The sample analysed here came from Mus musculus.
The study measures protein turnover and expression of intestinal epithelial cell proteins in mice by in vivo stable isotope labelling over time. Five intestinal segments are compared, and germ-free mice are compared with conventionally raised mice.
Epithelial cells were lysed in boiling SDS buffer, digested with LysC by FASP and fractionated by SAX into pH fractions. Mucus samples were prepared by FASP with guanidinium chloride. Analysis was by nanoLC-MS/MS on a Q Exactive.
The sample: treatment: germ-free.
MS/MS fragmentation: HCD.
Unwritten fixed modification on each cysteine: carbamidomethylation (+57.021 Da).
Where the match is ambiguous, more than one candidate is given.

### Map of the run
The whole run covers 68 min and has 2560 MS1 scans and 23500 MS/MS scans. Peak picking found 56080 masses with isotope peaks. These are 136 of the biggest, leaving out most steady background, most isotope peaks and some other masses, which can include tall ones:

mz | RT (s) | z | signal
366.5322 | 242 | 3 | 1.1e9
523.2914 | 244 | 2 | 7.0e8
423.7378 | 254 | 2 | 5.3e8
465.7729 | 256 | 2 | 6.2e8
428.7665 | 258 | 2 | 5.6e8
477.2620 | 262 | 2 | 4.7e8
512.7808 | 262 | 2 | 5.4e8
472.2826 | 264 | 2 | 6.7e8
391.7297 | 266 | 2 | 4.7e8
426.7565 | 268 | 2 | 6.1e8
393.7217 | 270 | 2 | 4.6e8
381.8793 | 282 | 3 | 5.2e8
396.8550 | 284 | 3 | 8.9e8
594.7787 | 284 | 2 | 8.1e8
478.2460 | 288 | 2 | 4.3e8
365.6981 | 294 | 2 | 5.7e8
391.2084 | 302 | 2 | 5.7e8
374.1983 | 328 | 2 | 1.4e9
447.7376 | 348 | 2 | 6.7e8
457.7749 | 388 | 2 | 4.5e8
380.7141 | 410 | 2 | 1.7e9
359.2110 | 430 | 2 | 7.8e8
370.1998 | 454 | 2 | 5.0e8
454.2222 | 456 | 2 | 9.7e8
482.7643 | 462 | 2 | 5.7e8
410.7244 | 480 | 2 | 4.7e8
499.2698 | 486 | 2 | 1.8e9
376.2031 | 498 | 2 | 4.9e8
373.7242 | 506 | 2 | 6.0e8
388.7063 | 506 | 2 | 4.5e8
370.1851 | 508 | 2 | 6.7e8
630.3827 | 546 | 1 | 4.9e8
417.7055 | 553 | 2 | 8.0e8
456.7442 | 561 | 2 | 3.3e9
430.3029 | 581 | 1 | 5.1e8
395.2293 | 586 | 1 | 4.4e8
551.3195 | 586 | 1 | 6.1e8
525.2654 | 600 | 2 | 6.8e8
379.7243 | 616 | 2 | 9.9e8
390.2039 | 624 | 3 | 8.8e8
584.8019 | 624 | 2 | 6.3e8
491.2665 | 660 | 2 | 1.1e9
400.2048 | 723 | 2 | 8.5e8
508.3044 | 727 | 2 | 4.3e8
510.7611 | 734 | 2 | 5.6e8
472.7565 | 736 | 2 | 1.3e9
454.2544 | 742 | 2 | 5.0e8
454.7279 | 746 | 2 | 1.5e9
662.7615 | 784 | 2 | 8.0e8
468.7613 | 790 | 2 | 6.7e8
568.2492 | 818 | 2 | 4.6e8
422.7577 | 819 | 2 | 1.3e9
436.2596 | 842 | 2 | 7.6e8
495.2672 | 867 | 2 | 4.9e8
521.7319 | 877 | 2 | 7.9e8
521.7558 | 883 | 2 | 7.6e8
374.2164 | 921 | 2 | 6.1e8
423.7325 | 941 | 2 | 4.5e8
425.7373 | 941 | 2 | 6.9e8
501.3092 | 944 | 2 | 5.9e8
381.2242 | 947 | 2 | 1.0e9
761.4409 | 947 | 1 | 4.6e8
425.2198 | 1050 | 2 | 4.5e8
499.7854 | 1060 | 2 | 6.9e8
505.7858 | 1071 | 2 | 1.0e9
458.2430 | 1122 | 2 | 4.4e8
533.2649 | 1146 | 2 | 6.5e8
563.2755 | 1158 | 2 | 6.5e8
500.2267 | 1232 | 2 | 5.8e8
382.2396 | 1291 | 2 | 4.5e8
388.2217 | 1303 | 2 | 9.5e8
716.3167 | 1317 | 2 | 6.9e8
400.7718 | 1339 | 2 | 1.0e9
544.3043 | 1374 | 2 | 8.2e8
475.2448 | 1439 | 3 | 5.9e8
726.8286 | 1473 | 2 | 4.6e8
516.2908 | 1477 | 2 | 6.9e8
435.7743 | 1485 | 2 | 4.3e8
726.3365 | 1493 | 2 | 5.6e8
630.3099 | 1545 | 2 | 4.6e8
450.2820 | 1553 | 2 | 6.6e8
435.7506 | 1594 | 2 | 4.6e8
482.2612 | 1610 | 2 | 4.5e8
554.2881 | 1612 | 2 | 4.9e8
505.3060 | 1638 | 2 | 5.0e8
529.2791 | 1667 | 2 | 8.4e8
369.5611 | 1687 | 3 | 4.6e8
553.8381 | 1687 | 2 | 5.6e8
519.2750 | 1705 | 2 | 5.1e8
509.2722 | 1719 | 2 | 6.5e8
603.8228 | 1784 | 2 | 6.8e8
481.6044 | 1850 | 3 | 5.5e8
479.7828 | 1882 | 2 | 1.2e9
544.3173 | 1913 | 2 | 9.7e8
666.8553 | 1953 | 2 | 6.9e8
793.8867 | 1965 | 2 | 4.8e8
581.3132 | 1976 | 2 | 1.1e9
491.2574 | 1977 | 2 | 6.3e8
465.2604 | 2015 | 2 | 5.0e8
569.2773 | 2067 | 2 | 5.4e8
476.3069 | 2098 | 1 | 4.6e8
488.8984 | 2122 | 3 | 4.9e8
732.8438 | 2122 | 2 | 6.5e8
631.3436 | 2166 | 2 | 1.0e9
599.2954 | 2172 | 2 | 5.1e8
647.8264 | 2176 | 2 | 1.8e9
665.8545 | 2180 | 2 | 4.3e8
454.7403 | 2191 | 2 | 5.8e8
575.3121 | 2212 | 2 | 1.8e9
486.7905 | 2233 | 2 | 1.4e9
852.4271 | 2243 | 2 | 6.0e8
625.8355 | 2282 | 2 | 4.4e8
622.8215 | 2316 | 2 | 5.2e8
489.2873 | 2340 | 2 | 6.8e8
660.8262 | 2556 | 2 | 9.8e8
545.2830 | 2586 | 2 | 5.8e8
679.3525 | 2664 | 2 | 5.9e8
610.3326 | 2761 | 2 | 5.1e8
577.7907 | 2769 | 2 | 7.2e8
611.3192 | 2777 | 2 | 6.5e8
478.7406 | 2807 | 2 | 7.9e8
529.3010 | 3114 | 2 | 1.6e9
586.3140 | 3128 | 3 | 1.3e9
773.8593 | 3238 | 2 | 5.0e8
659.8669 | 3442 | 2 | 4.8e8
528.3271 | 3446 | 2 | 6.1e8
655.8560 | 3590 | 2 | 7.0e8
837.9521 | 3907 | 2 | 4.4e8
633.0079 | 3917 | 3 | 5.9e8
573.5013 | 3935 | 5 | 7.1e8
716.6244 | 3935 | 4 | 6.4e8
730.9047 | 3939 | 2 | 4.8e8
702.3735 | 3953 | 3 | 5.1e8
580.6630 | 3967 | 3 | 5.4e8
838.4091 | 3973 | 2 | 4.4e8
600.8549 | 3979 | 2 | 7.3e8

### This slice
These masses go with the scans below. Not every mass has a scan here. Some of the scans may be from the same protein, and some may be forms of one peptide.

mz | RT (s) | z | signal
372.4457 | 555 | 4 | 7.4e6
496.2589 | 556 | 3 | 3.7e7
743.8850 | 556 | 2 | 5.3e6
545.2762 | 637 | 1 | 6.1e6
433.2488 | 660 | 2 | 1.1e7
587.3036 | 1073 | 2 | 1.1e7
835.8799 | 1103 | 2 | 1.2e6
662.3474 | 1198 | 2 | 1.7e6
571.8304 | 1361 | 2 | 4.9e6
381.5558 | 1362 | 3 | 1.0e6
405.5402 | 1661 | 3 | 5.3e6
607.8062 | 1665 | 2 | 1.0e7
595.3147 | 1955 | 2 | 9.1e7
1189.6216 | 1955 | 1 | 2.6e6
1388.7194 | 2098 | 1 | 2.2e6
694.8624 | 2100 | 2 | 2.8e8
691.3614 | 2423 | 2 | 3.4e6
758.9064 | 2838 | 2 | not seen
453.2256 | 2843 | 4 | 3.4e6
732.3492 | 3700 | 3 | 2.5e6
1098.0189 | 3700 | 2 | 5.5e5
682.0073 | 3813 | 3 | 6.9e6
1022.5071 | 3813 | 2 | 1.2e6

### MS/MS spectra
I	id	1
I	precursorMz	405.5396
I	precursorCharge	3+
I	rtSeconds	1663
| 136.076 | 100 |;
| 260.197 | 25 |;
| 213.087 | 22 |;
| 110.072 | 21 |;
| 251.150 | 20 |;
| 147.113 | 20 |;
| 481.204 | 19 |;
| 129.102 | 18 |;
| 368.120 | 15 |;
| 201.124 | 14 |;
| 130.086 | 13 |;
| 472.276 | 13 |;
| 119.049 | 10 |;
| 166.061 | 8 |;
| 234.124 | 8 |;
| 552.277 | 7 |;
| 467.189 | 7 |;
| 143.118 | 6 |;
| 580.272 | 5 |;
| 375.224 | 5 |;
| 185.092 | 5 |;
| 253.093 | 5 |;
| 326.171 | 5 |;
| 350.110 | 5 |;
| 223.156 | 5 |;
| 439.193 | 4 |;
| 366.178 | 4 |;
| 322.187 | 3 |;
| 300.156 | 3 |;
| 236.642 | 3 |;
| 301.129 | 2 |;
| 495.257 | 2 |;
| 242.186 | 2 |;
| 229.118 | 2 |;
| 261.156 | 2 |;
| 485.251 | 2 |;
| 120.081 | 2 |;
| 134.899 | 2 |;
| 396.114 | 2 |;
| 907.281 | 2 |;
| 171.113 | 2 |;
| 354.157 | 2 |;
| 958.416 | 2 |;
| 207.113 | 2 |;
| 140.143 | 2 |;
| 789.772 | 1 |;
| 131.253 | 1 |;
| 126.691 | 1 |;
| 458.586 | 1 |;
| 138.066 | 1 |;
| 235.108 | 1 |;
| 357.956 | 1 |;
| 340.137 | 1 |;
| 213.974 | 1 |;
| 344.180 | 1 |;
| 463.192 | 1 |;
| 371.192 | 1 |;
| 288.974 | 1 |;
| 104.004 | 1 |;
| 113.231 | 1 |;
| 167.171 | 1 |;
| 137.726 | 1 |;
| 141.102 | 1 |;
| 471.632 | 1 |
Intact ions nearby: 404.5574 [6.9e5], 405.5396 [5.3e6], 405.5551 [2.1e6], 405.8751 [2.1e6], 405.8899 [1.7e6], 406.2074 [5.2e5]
Top hit: IHDDVYPDLK (99%)
Source protein: CAR-like soluble protein (Gm1123, Q1RME4)
Peak identities:
ion	m/z
y1	147.113
y2	260.197
y3	375.224
y4	472.276
y4++	236.642
b2	251.150
b3	366.178
b4	481.204
b5	580.272
y1-H2O	129.102
y1-NH3	130.086
y2-H2O	242.186
b4-H2O	463.192
a2	223.156
a5	552.277
PD-CO internal	185.092
DL-CO internal	201.124
PD internal	213.087
DL internal	229.118
HD internal	253.093
PDL internal	326.171
HDD internal	368.120
HDDV internal	467.189
Imm-H	110.072
Imm-Y	136.076

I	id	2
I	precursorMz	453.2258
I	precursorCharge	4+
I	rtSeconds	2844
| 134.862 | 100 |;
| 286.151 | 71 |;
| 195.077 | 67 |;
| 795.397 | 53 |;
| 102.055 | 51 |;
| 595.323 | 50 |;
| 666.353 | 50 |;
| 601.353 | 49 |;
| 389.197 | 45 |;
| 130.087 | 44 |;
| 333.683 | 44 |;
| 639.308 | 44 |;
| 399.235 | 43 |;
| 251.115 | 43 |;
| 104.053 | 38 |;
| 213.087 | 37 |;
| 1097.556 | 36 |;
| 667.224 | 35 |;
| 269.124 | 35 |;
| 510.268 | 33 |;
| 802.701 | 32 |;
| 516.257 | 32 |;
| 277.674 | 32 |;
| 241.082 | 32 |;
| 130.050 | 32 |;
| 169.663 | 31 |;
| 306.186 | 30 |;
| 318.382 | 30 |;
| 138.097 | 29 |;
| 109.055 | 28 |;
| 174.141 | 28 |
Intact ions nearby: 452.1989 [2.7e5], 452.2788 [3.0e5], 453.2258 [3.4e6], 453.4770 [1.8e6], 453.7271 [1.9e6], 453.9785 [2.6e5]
Top hit: EEIERMVQEAERYK (60%) / another sequence or form (40%)
Source protein: Heat shock 70 kDa protein 1A (Hspa1a, Q61696) (or a close relative), if the peptide is right
Peak identities:
ion	m/z
y4	595.323
y5	666.353
y5++	333.683
y6	795.397
y1-NH3	130.087
y6-H2O++	389.197
b2-H2O	241.082
b5-H2O	639.308
a1	102.055
IER internal	399.235
ERMV internal	516.257
Imm-M	104.053

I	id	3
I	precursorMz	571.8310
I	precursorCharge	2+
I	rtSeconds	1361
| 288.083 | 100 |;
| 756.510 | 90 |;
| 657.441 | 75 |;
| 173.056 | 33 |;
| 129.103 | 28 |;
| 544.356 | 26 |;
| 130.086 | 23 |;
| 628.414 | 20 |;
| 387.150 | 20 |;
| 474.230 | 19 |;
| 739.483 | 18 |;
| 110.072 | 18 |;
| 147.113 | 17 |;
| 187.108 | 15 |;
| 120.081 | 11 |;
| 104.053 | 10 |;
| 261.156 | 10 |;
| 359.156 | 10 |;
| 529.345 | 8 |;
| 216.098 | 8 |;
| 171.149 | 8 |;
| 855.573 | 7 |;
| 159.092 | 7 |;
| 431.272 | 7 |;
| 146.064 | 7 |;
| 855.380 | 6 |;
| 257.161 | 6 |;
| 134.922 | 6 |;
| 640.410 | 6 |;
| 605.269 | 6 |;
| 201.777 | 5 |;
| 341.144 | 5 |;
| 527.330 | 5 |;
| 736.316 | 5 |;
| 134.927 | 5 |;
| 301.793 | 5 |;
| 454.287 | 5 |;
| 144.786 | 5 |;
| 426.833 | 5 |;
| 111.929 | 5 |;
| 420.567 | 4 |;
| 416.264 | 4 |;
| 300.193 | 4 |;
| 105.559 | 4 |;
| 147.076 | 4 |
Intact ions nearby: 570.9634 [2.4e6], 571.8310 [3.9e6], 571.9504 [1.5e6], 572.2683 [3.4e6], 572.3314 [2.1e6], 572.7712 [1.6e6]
Top hit: DGDVVILRQK (99%)
Source protein: Protein DDI1 homolog 2 (Ddi2, A2ADY9)
Peak identities:
ion	m/z
y1	147.113
y3	431.272
y4	544.356
y5	657.441
y6	756.510
y7	855.573
b2	173.056
b3	288.083
b4	387.150
y1-H2O	129.103
y1-NH3	130.086
y2-H2O	257.161
y4-NH3	527.330
y5-NH3	640.410
y6-NH3	739.483
a4	359.156
Probably mixed in: RTTDMMFGGK/2 at m/z 572.27, with y3 261.156, b4 474.230, b5 605.269, b6 736.316

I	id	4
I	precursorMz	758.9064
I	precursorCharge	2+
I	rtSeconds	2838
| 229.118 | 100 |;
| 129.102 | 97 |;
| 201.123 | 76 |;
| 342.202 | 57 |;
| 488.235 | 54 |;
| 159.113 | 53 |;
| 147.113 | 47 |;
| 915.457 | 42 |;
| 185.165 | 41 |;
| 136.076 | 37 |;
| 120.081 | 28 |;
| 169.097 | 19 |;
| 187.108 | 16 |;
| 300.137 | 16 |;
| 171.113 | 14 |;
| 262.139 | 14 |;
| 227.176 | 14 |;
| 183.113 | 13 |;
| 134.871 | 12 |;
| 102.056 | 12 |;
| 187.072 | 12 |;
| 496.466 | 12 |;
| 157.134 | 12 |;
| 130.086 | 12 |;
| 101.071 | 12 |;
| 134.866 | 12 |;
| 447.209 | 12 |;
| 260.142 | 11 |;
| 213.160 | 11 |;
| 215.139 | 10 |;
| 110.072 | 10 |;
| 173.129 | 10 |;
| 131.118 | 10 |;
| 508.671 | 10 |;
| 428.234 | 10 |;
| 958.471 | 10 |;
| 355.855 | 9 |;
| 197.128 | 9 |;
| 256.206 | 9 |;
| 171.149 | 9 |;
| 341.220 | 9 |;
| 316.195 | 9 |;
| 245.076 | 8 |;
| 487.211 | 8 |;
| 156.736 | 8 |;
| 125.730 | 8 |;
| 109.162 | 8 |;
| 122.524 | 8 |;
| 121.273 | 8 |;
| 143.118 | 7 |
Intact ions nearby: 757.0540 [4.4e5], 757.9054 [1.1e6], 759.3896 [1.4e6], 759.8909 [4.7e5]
Top hit: EVLLFPAMKPEDK (70%) / another sequence or form (30%)
Source protein: Lysine--tRNA ligase (Kars1, Q99MN1), if the peptide is right
Peak identities:
ion	m/z
y1	147.113
y2	262.139
y4	488.235
y8	915.457
b2	229.118
b3	342.202
y1-H2O	129.102
y1-NH3	130.086
a1	102.056
a2	201.123
PA internal	169.097
VL-CO internal	185.165
VL internal	213.160
LL internal	227.176
ED internal	245.076
MK internal	260.142
PAM internal	300.137
PAMK internal	428.234
FPAM internal	447.209
Imm-F	120.081

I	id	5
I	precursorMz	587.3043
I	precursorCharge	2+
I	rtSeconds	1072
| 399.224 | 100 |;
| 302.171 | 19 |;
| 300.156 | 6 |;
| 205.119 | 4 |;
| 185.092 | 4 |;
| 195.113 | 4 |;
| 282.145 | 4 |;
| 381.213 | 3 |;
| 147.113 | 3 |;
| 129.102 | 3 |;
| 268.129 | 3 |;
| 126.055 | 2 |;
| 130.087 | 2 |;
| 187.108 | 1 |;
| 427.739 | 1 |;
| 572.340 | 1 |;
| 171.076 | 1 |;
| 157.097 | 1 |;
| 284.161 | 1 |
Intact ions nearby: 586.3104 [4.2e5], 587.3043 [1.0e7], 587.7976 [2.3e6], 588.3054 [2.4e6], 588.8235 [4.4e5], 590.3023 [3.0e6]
Top hit: no peptide assigned

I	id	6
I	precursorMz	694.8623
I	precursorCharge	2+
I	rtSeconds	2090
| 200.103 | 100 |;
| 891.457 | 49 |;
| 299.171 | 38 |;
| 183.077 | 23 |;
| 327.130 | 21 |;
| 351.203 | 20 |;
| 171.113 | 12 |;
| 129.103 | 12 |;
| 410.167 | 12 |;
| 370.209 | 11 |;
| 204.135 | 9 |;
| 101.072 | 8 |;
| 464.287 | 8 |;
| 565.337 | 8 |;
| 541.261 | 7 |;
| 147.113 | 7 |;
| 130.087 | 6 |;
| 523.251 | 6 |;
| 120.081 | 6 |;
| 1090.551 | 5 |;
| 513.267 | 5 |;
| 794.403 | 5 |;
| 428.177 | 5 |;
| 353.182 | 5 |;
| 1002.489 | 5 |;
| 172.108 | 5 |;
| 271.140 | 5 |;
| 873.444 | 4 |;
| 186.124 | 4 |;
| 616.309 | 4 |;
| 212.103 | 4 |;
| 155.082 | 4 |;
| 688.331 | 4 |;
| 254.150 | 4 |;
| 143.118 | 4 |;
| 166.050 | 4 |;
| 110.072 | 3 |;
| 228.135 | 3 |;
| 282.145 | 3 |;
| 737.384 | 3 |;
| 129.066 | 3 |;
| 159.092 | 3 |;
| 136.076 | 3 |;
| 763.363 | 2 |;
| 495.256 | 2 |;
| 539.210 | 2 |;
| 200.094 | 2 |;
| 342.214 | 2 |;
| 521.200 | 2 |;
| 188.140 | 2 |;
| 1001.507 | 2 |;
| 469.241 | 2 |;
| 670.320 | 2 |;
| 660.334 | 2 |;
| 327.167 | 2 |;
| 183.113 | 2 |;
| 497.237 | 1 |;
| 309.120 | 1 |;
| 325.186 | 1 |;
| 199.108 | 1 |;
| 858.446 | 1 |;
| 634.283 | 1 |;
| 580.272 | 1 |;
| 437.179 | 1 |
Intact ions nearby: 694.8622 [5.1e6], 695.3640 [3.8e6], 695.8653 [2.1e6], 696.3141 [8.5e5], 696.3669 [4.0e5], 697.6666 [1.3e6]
Top hit: AQVAQPGGDTIFGK (99%)
Source protein: Adenosine 5'-monophosphoramidase HINT1 (Hint1, P70349)
Peak identities:
ion	m/z
y1	147.113
y2	204.135
y3	351.203
y4	464.287
y5	565.337
y7	737.384
y8	794.403
y9	891.457
y11	1090.551
b2	200.103
b3	299.171
b4	370.209
y1-H2O	129.103
y1-NH3	130.087
y2-H2O	186.124
y9-H2O	873.444
y10-H2O	1001.507
y10-NH3	1002.489
b2-NH3	183.077
b3-NH3	282.145
b4-NH3	353.182
a2	172.108
a4	342.214
VA-CO internal	143.118
PG internal	155.082
VA internal	171.113
PGG internal	212.103
QV internal	228.135
PGGD internal	327.130
PGGDT internal	428.177
PGGDTI internal	541.261
Imm-Q	101.072
Imm-F	120.081

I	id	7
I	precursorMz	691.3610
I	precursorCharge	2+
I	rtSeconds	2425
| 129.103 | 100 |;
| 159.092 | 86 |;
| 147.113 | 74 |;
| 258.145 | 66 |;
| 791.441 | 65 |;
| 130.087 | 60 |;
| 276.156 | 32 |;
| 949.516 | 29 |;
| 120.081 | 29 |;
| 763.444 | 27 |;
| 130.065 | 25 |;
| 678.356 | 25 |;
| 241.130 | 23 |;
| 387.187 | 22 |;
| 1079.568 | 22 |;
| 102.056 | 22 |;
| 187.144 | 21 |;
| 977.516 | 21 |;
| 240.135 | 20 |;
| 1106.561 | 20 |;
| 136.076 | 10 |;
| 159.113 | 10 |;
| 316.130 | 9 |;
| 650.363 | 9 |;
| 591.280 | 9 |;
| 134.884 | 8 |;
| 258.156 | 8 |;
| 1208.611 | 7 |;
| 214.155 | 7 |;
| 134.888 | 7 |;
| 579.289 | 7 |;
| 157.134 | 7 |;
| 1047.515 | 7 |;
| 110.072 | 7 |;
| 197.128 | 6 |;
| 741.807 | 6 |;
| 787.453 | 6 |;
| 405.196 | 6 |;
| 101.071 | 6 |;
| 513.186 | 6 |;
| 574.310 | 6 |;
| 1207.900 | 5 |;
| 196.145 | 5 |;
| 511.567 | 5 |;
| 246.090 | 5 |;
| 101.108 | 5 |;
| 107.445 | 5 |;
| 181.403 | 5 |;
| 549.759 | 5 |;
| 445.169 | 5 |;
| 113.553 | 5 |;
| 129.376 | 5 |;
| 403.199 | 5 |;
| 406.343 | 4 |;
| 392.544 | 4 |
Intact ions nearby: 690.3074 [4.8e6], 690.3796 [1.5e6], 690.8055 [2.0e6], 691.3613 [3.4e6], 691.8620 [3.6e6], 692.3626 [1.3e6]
Top hit: TRFSSVLWEEK (99%)
Source protein: Dehydrogenase/reductase SDR family member 4 (Dhrs4, Q99LB2)
Peak identities:
ion	m/z
y1	147.113
y2	276.156
y3	405.196
y4	591.280
b2	258.156
b5	579.289
b6	678.356
b7	791.441
b8	977.516
b9	1106.561
y1-H2O	129.103
y1-NH3	130.087
y2-H2O	258.145
y3-H2O	387.187
b2-NH3	241.130
a6	650.363
a7	763.444
WE internal	316.130
WEE internal	445.169
Imm-K	101.108
Imm-E	102.056
Imm-F	120.081
Imm-W	159.092

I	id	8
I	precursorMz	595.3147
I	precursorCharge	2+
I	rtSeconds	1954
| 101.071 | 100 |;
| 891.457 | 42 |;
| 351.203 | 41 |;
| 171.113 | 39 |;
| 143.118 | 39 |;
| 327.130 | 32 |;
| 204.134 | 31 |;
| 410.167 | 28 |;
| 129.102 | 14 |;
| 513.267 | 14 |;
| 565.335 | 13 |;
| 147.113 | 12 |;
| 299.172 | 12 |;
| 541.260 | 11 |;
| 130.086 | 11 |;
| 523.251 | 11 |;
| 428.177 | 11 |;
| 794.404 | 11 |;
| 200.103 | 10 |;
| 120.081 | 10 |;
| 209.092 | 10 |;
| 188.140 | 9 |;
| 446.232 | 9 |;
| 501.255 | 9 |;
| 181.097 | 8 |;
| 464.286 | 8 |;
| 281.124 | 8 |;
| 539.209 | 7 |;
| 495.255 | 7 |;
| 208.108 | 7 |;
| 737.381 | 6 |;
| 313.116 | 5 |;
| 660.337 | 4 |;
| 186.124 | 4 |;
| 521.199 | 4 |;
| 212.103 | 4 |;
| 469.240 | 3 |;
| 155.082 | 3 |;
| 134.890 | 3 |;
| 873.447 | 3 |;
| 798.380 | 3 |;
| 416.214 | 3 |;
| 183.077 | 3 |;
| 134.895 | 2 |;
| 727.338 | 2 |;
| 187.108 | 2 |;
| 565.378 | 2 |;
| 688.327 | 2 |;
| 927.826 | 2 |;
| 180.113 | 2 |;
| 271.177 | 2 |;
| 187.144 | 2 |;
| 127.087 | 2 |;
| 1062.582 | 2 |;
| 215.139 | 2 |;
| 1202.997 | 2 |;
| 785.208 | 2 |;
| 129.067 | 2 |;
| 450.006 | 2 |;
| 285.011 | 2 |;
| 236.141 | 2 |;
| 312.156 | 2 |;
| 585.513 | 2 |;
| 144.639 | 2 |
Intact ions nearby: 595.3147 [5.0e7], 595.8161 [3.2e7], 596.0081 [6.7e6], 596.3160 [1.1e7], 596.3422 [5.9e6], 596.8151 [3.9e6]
Relative to scan 6, the neutral mass is about 199.10 Da lighter. The peaks in common include scan 6's y1, y2, y3, y4, y5, y7, y8 and y9. Moved by the same mass: scan 6's b4 to 171.113 (b2 here).
Top hit: VAQPGGDTIFGK (99%)
Source protein: Adenosine 5'-monophosphoramidase HINT1 (Hint1, P70349)
Peak identities:
ion	m/z
y1	147.113
y2	204.134
y3	351.203
y4	464.286
y5	565.335
y7	737.381
y8	794.404
y9	891.457
y9++	446.232
b2	171.113
b3	299.172
y1-H2O	129.102
y1-NH3	130.086
y2-H2O	186.124
y2-NH3	187.108
y9-H2O	873.447
y10-H2O++	501.255
a2	143.118
a3	271.177
PG-CO internal	127.087
PG internal	155.082
TI-CO internal	187.144
AQ internal	200.103
PGG internal	212.103
TI internal	215.139
PGGD internal	327.130
PGGDT internal	428.177
PGGDTI internal	541.260
Imm-Q	101.071
Imm-F	120.081

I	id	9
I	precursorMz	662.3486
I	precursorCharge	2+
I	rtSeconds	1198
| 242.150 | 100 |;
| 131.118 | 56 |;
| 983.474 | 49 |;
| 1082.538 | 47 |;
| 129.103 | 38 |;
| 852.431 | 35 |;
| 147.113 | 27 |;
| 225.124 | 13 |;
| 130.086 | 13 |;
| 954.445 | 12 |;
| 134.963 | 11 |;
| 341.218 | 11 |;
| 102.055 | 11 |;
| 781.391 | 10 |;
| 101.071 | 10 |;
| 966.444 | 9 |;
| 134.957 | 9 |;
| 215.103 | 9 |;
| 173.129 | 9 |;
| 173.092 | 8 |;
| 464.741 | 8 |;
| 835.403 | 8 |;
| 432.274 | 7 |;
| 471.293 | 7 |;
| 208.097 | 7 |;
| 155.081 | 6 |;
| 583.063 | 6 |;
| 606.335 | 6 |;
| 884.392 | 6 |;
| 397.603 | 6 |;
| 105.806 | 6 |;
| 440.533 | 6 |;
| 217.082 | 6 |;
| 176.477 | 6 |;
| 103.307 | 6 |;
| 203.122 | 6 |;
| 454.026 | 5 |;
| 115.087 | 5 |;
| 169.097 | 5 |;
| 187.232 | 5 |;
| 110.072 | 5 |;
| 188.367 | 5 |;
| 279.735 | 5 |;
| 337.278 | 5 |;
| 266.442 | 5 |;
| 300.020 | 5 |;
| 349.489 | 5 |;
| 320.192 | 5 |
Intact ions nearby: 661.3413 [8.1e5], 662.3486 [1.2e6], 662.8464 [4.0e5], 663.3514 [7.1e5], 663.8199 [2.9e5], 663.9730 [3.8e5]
Top hit: LQVMANSRNYK (99%)
Source protein: Lysine--tRNA ligase (Kars1, Q99MN1)
Peak identities:
ion	m/z
y1	147.113
y6	781.391
y7	852.431
y8	983.474
y9	1082.538
b2	242.150
b3	341.218
y1-H2O	129.103
y1-NH3	130.086
y7-NH3	835.403
y8-NH3	966.444
b2-NH3	225.124
Imm-Q	101.071

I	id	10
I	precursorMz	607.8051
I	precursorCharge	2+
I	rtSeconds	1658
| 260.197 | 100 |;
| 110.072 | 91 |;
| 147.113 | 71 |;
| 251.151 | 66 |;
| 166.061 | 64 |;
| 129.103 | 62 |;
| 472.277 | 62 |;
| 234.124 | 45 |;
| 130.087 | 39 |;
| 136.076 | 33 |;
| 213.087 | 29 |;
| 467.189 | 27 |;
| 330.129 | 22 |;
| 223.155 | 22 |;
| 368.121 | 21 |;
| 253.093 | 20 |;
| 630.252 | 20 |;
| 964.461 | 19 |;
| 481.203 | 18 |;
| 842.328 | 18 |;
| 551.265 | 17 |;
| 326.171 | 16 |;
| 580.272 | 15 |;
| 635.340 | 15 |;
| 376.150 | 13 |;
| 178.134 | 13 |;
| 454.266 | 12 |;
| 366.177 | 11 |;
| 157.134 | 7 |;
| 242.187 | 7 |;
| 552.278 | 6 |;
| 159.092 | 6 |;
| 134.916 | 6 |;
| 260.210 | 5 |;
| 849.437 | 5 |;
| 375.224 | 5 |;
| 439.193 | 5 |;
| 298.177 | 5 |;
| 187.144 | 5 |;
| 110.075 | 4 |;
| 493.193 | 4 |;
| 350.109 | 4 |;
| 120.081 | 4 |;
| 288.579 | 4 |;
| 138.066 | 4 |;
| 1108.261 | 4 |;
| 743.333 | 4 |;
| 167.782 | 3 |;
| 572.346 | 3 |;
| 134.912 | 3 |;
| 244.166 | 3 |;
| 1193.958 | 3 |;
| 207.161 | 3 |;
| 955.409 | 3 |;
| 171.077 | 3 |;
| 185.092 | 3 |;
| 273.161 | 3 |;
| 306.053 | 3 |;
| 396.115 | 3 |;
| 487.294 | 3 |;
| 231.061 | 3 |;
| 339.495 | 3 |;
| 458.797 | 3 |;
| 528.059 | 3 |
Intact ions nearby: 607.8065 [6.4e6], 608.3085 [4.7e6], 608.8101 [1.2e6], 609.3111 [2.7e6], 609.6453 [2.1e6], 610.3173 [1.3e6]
The same neutral mass as scan 1, in a different charge state and at about the same time. Recurring here: that scan's b2, b3, b4, b5, y1, y2, y3 and y4.
Top hit: IHDDVYPDLK (99%)
Source protein: CAR-like soluble protein (Gm1123, Q1RME4)
Peak identities:
ion	m/z
y1	147.113
y2	260.197
y3	375.224
y4	472.277
y5	635.340
y7	849.437
y8	964.461
y9++	551.265
b2	251.151
b3	366.177
b4	481.203
b5	580.272
b6	743.333
b8	955.409
y1-H2O	129.103
y1-NH3	130.087
y2-H2O	242.187
y4-H2O	454.266
a2	223.155
a5	552.278
PD-CO internal	185.092
PD internal	213.087
DD internal	231.061
HD internal	253.093
PDL internal	326.171
DDV internal	330.129
HDD internal	368.121
YPD internal	376.150
HDDV internal	467.189
DDVY internal	493.193
Imm-H	110.072
Imm-Y	136.076

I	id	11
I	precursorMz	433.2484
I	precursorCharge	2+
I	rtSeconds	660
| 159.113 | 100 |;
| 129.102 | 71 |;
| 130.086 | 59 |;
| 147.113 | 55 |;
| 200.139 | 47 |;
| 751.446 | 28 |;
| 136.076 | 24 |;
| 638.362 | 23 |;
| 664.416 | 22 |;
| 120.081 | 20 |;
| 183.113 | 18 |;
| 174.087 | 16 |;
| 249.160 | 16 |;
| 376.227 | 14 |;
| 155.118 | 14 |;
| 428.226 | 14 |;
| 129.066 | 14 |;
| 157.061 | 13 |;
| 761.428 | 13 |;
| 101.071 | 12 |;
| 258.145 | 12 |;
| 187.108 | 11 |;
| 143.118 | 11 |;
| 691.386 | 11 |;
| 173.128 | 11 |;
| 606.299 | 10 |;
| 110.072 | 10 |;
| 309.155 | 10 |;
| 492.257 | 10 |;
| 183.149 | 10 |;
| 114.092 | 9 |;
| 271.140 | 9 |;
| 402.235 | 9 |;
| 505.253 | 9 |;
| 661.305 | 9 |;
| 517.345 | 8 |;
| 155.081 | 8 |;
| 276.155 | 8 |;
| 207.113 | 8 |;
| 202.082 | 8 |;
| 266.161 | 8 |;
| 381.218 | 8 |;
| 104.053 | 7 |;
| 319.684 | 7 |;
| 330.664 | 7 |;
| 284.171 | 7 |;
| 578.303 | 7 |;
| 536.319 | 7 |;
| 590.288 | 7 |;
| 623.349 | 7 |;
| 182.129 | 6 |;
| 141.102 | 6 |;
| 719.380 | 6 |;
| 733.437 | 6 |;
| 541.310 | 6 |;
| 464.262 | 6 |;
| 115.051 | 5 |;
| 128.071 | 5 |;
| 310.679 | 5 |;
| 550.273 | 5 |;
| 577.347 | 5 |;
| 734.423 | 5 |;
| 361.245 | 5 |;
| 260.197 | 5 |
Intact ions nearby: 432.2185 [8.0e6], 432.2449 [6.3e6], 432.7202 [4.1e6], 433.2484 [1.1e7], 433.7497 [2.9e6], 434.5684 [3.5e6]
Top hit: NSFRTLK (99%)
Source protein: Diamine oxidase [copper-containing] (Aoc1, Q8JZQ5)
Peak identities:
ion	m/z
y1	147.113
y2	260.197
y3	361.245
y4	517.345
y5	664.416
y6	751.446
y6++	376.227
b2	202.082
b4	505.253
b5	606.299
b6	719.380
y1-H2O	129.102
y1-NH3	130.086
y6-H2O	733.437
y6-NH3	734.423
a2	174.087
a5	578.303
a6	691.386
SFRT internal	492.257
Imm-F	120.081

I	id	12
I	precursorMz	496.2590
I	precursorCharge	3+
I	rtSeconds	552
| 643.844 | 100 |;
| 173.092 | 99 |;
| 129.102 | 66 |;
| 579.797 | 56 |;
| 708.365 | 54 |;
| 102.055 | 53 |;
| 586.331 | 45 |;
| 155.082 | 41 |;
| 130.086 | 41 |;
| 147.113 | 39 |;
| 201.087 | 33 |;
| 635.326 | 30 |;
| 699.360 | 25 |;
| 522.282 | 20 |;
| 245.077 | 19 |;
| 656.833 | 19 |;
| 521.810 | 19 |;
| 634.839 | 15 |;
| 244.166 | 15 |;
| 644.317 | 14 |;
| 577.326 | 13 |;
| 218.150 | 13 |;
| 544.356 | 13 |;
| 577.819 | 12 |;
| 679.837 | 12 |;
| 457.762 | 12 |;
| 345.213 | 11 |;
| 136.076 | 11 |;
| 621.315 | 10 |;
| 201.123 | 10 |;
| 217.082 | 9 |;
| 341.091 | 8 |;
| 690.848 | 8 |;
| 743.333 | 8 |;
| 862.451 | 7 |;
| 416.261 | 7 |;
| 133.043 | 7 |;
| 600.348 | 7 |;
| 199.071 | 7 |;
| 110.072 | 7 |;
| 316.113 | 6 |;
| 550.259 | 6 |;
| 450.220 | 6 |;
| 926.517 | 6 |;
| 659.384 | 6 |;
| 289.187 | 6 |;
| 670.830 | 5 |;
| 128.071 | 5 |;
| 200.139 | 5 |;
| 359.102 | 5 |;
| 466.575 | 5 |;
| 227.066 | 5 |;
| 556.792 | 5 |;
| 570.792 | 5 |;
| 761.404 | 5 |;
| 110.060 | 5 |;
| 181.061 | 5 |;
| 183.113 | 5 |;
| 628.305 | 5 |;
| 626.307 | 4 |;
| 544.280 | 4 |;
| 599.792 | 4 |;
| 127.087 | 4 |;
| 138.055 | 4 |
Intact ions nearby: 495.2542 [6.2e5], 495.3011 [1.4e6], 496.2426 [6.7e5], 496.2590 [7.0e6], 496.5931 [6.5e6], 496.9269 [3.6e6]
Top hit: AEDEVQRDRVAAK (99%)
Source protein: Heat shock 70 kDa protein 1A (Hspa1a, Q61696) (or a close relative)
Peak identities:
ion	m/z
y1	147.113
y2	218.150
y3	289.187
y5	544.356
y6	659.384
y9++	521.810
y10++	586.331
y11++	643.844
y12++	708.365
b2	201.087
b3	316.113
b9++	550.259
b10++	599.792
b12++	670.830
y1-H2O	129.102
y1-NH3	130.086
y2-H2O	200.139
y2-NH3	201.123
y8-NH3	926.517
y10-H2O++	577.326
y10-NH3++	577.819
y11-H2O++	634.839
y11-NH3++	635.326
y12-H2O++	699.360
b11-H2O++	626.307
a2	173.092
ED-CO internal	217.082
ED-H2O internal	227.066
ED internal	245.077
Imm-E	102.055

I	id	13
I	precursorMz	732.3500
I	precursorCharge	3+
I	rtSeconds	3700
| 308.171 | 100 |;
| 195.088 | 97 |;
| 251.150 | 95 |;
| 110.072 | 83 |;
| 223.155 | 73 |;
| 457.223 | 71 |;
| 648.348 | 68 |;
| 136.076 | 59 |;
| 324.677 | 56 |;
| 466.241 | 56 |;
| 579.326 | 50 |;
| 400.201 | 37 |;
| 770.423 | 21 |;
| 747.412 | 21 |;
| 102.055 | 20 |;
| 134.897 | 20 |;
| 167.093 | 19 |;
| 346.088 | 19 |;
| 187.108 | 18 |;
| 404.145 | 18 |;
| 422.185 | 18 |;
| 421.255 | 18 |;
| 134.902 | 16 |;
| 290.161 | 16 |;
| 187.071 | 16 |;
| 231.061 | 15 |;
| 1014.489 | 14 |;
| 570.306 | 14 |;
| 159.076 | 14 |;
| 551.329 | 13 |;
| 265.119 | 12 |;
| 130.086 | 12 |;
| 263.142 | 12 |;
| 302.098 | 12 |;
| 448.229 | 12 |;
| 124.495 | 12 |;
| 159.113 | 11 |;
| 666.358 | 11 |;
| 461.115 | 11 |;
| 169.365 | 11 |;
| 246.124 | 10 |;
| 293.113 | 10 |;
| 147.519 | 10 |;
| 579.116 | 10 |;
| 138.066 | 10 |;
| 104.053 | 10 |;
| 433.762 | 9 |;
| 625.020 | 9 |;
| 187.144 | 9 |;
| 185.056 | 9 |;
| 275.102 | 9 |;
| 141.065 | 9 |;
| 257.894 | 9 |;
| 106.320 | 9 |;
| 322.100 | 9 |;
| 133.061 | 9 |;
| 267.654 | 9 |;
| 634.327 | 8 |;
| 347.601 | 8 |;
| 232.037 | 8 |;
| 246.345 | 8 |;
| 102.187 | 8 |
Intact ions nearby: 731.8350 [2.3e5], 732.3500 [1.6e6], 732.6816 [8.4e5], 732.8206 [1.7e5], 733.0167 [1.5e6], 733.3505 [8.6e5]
Top hit: HISQISVADDDDESLLGHLM (99%)
Source protein: Adenosine 5'-monophosphoramidase HINT1 (Hint1, P70349)
Peak identities:
ion	m/z
y2	263.142
y3	400.201
y4	457.223
y5	570.306
y7	770.423
y9	1014.489
b2	251.150
b4	466.241
b5	579.326
b6	666.358
b4-H2O	448.229
b6-H2O	648.348
b6-H2O++	324.677
b7-H2O	747.412
a2	223.155
a5	551.329
AD-CO internal	159.076
SV-CO internal	159.113
GH-CO internal	167.093
AD internal	187.071
SV internal	187.108
GH internal	195.088
DD internal	231.061
ADD internal	302.098
LGH internal	308.171
DDD internal	346.088
LLGH internal	421.255
DDDD internal	461.115
Imm-E	102.055
Imm-M	104.053
Imm-H	110.072

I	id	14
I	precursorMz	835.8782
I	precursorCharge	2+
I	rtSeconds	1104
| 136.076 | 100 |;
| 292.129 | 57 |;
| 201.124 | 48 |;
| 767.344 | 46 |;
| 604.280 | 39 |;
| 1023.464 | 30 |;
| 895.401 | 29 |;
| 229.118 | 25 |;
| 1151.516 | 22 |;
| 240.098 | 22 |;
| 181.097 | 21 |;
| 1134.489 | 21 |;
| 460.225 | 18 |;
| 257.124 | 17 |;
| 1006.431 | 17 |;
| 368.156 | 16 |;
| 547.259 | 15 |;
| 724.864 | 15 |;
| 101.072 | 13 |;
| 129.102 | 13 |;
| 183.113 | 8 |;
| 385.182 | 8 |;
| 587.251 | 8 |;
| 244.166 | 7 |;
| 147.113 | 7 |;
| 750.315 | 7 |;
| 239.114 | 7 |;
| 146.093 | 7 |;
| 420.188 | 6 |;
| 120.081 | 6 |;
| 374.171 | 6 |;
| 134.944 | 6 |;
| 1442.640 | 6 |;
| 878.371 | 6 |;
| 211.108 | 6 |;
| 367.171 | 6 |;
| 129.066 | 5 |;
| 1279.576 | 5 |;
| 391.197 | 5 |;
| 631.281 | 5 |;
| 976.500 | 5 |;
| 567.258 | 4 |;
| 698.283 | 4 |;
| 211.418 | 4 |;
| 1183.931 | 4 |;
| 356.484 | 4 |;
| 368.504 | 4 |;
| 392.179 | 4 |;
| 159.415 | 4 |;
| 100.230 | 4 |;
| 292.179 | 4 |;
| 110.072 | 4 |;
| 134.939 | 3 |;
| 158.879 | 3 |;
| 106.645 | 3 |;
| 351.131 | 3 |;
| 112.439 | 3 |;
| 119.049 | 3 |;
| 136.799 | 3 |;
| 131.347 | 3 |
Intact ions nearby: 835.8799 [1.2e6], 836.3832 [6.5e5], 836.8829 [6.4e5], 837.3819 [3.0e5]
Top hit: EVYQQQQYGSGGRGN (99%)
Source protein: Heterogeneous nuclear ribonucleoprotein A/B (Hnrnpab, Q99020)
Peak identities:
ion	m/z
y5	460.225
y6	547.259
y7	604.280
y8	767.344
y9	895.401
y10	1023.464
y11	1151.516
y12	1279.576
y13	1442.640
b2	229.118
b3	392.179
y7-NH3	587.251
y8-NH3	750.315
y9-NH3	878.371
y10-NH3	1006.431
y11-NH3	1134.489
y11-H2O++	567.258
b2-H2O	211.108
b3-H2O	374.171
a2	201.124
QQ internal	257.124
YQ internal	292.129
QQQ internal	385.182
VYQ internal	391.197
YQQ internal	420.188
Imm-Q	101.072
Imm-Y	136.076

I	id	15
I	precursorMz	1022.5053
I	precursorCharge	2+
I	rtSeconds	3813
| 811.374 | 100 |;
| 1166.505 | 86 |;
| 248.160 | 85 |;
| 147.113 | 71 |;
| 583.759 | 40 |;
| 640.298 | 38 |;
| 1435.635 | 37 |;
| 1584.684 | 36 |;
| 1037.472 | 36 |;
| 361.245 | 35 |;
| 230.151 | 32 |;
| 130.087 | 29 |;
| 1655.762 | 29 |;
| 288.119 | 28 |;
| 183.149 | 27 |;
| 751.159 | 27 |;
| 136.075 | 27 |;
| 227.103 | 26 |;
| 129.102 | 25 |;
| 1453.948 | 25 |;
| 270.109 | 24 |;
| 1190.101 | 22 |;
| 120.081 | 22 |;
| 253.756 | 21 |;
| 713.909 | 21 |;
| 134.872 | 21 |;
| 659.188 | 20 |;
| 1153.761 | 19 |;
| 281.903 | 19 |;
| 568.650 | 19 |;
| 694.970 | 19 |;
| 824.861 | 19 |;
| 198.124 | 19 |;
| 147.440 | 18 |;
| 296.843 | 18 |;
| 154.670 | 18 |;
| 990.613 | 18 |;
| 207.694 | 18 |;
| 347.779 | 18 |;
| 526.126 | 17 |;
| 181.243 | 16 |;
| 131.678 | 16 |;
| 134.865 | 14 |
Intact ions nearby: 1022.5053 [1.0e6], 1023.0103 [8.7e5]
Top hit: GESRSFFPEEISSMVLTK (90%)
Source protein: Heat shock 70 kDa protein 1A (Hspa1a, Q61696) (or a close relative)
Peak identities:
ion	m/z
y1	147.113
y2	248.160
y3	361.245
b7	811.374
b9	1037.472
b10	1166.505
b10++	583.759
b11++	640.298
y1-H2O	129.102
y1-NH3	130.087
y2-H2O	230.151
b13-H2O	1435.635
PE internal	227.103
Imm-F	120.081

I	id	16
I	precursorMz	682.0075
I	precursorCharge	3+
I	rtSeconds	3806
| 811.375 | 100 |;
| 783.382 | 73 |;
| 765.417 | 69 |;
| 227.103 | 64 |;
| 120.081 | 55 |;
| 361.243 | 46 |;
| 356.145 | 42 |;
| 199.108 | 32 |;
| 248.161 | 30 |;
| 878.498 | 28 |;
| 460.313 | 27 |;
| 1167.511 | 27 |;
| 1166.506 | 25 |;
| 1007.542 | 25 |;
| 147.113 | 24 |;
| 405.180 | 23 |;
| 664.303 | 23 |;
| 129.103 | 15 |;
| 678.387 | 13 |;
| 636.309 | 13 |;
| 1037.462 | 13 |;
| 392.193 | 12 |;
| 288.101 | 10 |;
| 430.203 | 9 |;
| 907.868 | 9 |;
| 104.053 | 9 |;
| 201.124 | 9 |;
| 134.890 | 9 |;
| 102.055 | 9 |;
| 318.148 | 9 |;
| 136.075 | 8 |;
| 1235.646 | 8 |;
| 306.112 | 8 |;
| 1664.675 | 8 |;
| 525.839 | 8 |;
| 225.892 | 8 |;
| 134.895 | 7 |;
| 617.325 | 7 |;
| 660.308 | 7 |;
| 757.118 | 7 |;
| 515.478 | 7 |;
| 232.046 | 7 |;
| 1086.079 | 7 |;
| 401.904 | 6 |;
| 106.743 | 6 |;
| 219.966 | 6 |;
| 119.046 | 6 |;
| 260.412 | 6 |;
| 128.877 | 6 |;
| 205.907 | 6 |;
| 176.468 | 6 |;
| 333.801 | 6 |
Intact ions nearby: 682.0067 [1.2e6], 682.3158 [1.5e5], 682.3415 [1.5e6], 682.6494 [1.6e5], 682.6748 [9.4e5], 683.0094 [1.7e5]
Same neutral mass as scan 15, in a different charge state and at about the same time. The peaks in common include that scan's b7, b9, b10, y1, y2 and y3.
Top hit: GESRSFFPEEISSMVLTK (99%)
Source protein: Heat shock 70 kDa protein 1A (Hspa1a, Q61696) (or a close relative)
Peak identities:
ion	m/z
y1	147.113
y2	248.161
y3	361.243
y4	460.313
y6	678.387
y7	765.417
y8	878.498
y9	1007.542
y11++	617.325
b4	430.203
b6	664.303
b7	811.375
b9	1037.462
b10	1166.506
y1-H2O	129.103
a6	636.309
a7	783.382
PE-CO internal	199.108
IS internal	201.124
PE internal	227.103
SSM-H2O internal	288.101
SSM internal	306.112
SMV internal	318.148
PEE internal	356.145
SSMV internal	405.180
Imm-E	102.055
Imm-M	104.053
Imm-F	120.081
b10 isotope	1167.511

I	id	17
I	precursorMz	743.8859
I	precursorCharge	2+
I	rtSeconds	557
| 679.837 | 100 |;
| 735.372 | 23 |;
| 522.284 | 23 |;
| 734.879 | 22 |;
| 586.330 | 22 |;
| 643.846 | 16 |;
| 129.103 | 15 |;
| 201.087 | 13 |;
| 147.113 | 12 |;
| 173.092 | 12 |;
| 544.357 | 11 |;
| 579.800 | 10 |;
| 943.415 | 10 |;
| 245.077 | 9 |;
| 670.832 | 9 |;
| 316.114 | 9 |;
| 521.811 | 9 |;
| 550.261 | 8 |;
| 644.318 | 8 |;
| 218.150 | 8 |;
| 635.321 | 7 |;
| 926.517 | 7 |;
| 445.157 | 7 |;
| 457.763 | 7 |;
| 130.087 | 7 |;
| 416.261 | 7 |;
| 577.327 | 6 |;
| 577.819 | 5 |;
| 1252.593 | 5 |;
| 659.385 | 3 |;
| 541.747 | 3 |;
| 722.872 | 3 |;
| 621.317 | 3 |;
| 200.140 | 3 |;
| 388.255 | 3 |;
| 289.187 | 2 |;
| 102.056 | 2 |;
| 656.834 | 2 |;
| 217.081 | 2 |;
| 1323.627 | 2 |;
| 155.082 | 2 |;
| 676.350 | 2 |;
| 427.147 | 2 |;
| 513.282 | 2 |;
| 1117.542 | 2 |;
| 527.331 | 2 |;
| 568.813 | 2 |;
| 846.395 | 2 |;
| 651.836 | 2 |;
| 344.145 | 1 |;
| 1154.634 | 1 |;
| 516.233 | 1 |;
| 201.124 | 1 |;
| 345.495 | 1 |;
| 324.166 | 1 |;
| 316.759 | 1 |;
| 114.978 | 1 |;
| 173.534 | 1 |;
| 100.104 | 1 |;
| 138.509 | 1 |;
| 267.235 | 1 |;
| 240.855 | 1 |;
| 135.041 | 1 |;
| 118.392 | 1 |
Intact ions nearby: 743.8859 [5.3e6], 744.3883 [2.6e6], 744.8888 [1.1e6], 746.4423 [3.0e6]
Same neutral mass as scan 12, at another charge and at about the same time. Shared peaks include that scan's y1, y2, y3, y5, y6, y9++, y10++ and y11++.
Top hit: AEDEVQRDRVAAK (99%)
Source protein: Heat shock 70 kDa protein 1A (Hspa1a, Q61696) (or a close relative)
Peak identities:
ion	m/z
y1	147.113
y2	218.150
y3	289.187
y4	388.255
y5	544.357
y6	659.385
y9++	521.811
y10++	586.330
y11++	643.846
b2	201.087
b3	316.114
b4	445.157
b8	943.415
b9++	550.261
b12++	670.832
y1-H2O	129.103
y1-NH3	130.087
y2-H2O	200.140
y2-NH3	201.124
y5-NH3	527.331
y8-NH3	926.517
y10-NH3	1154.634
y10-H2O++	577.327
y10-NH3++	577.819
b4-H2O	427.147
b9-NH3++	541.747
b11-NH3	1252.593
b12-NH3	1323.627
a2	173.092
prec-H2O++	734.879
prec-NH3++	735.372
ED-CO internal	217.081
ED internal	245.077
DEV internal	344.145
EVQR internal	513.282
Imm-E	102.056

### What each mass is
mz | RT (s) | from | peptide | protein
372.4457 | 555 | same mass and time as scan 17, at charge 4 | AEDEVQRDRVAAK | Hspa1a (or a close relative)
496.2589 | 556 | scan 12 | AEDEVQRDRVAAK | Hspa1a (or a close relative)
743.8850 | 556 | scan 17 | AEDEVQRDRVAAK | Hspa1a (or a close relative)
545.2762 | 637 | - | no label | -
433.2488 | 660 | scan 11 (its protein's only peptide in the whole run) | NSFRTLK | Aoc1 (rests on one peptide)
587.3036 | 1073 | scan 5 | no label | -
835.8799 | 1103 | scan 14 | EVYQQQQYGSGGRGN | Hnrnpab
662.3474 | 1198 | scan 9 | LQVMANSRNYK | Kars1
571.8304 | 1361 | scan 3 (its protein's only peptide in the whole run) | DGDVVILRQK | Ddi2 (rests on one peptide)
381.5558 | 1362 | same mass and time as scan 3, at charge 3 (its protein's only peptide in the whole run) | DGDVVILRQK | Ddi2 (rests on one peptide)
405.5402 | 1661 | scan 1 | IHDDVYPDLK | CAR-like soluble protein (Q1RME4)
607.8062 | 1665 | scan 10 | IHDDVYPDLK | CAR-like soluble protein (Q1RME4)
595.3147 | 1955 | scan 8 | VAQPGGDTIFGK | Hint1
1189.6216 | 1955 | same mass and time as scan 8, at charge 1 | VAQPGGDTIFGK | Hint1
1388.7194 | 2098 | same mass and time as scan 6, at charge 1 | AQVAQPGGDTIFGK | Hint1
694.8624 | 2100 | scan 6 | AQVAQPGGDTIFGK | Hint1
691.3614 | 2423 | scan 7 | TRFSSVLWEEK | Dhrs4
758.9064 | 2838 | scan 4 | EVLLFPAMKPEDK (uncertain) | Kars1, if the peptide is right
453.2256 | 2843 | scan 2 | EEIERMVQEAERYK (uncertain) | Hspa1a (or a close relative), if the peptide is right
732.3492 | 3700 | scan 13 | HISQISVADDDDESLLGHLM | Hint1
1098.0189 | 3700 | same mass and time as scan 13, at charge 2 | HISQISVADDDDESLLGHLM | Hint1
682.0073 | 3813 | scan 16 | GESRSFFPEEISSMVLTK | Hspa1a (or a close relative)
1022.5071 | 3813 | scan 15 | GESRSFFPEEISSMVLTK | Hspa1a (or a close relative)

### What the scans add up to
- Scans 6, 8 and 13: 3 peptides of Adenosine 5'-monophosphoramidase HINT1 (Hint1, P70349). These scans cover residues 8-21 and 59-78 of its 126 residues.
- Scans 12, 15, 16 and 17: 2 peptides of Heat shock 70 kDa protein 1A (Hspa1a, Q61696). These scans cover residues 109-126 and 527-539 of its 641 residues. Each could also come from a close relative. Scan 2 may belong here too.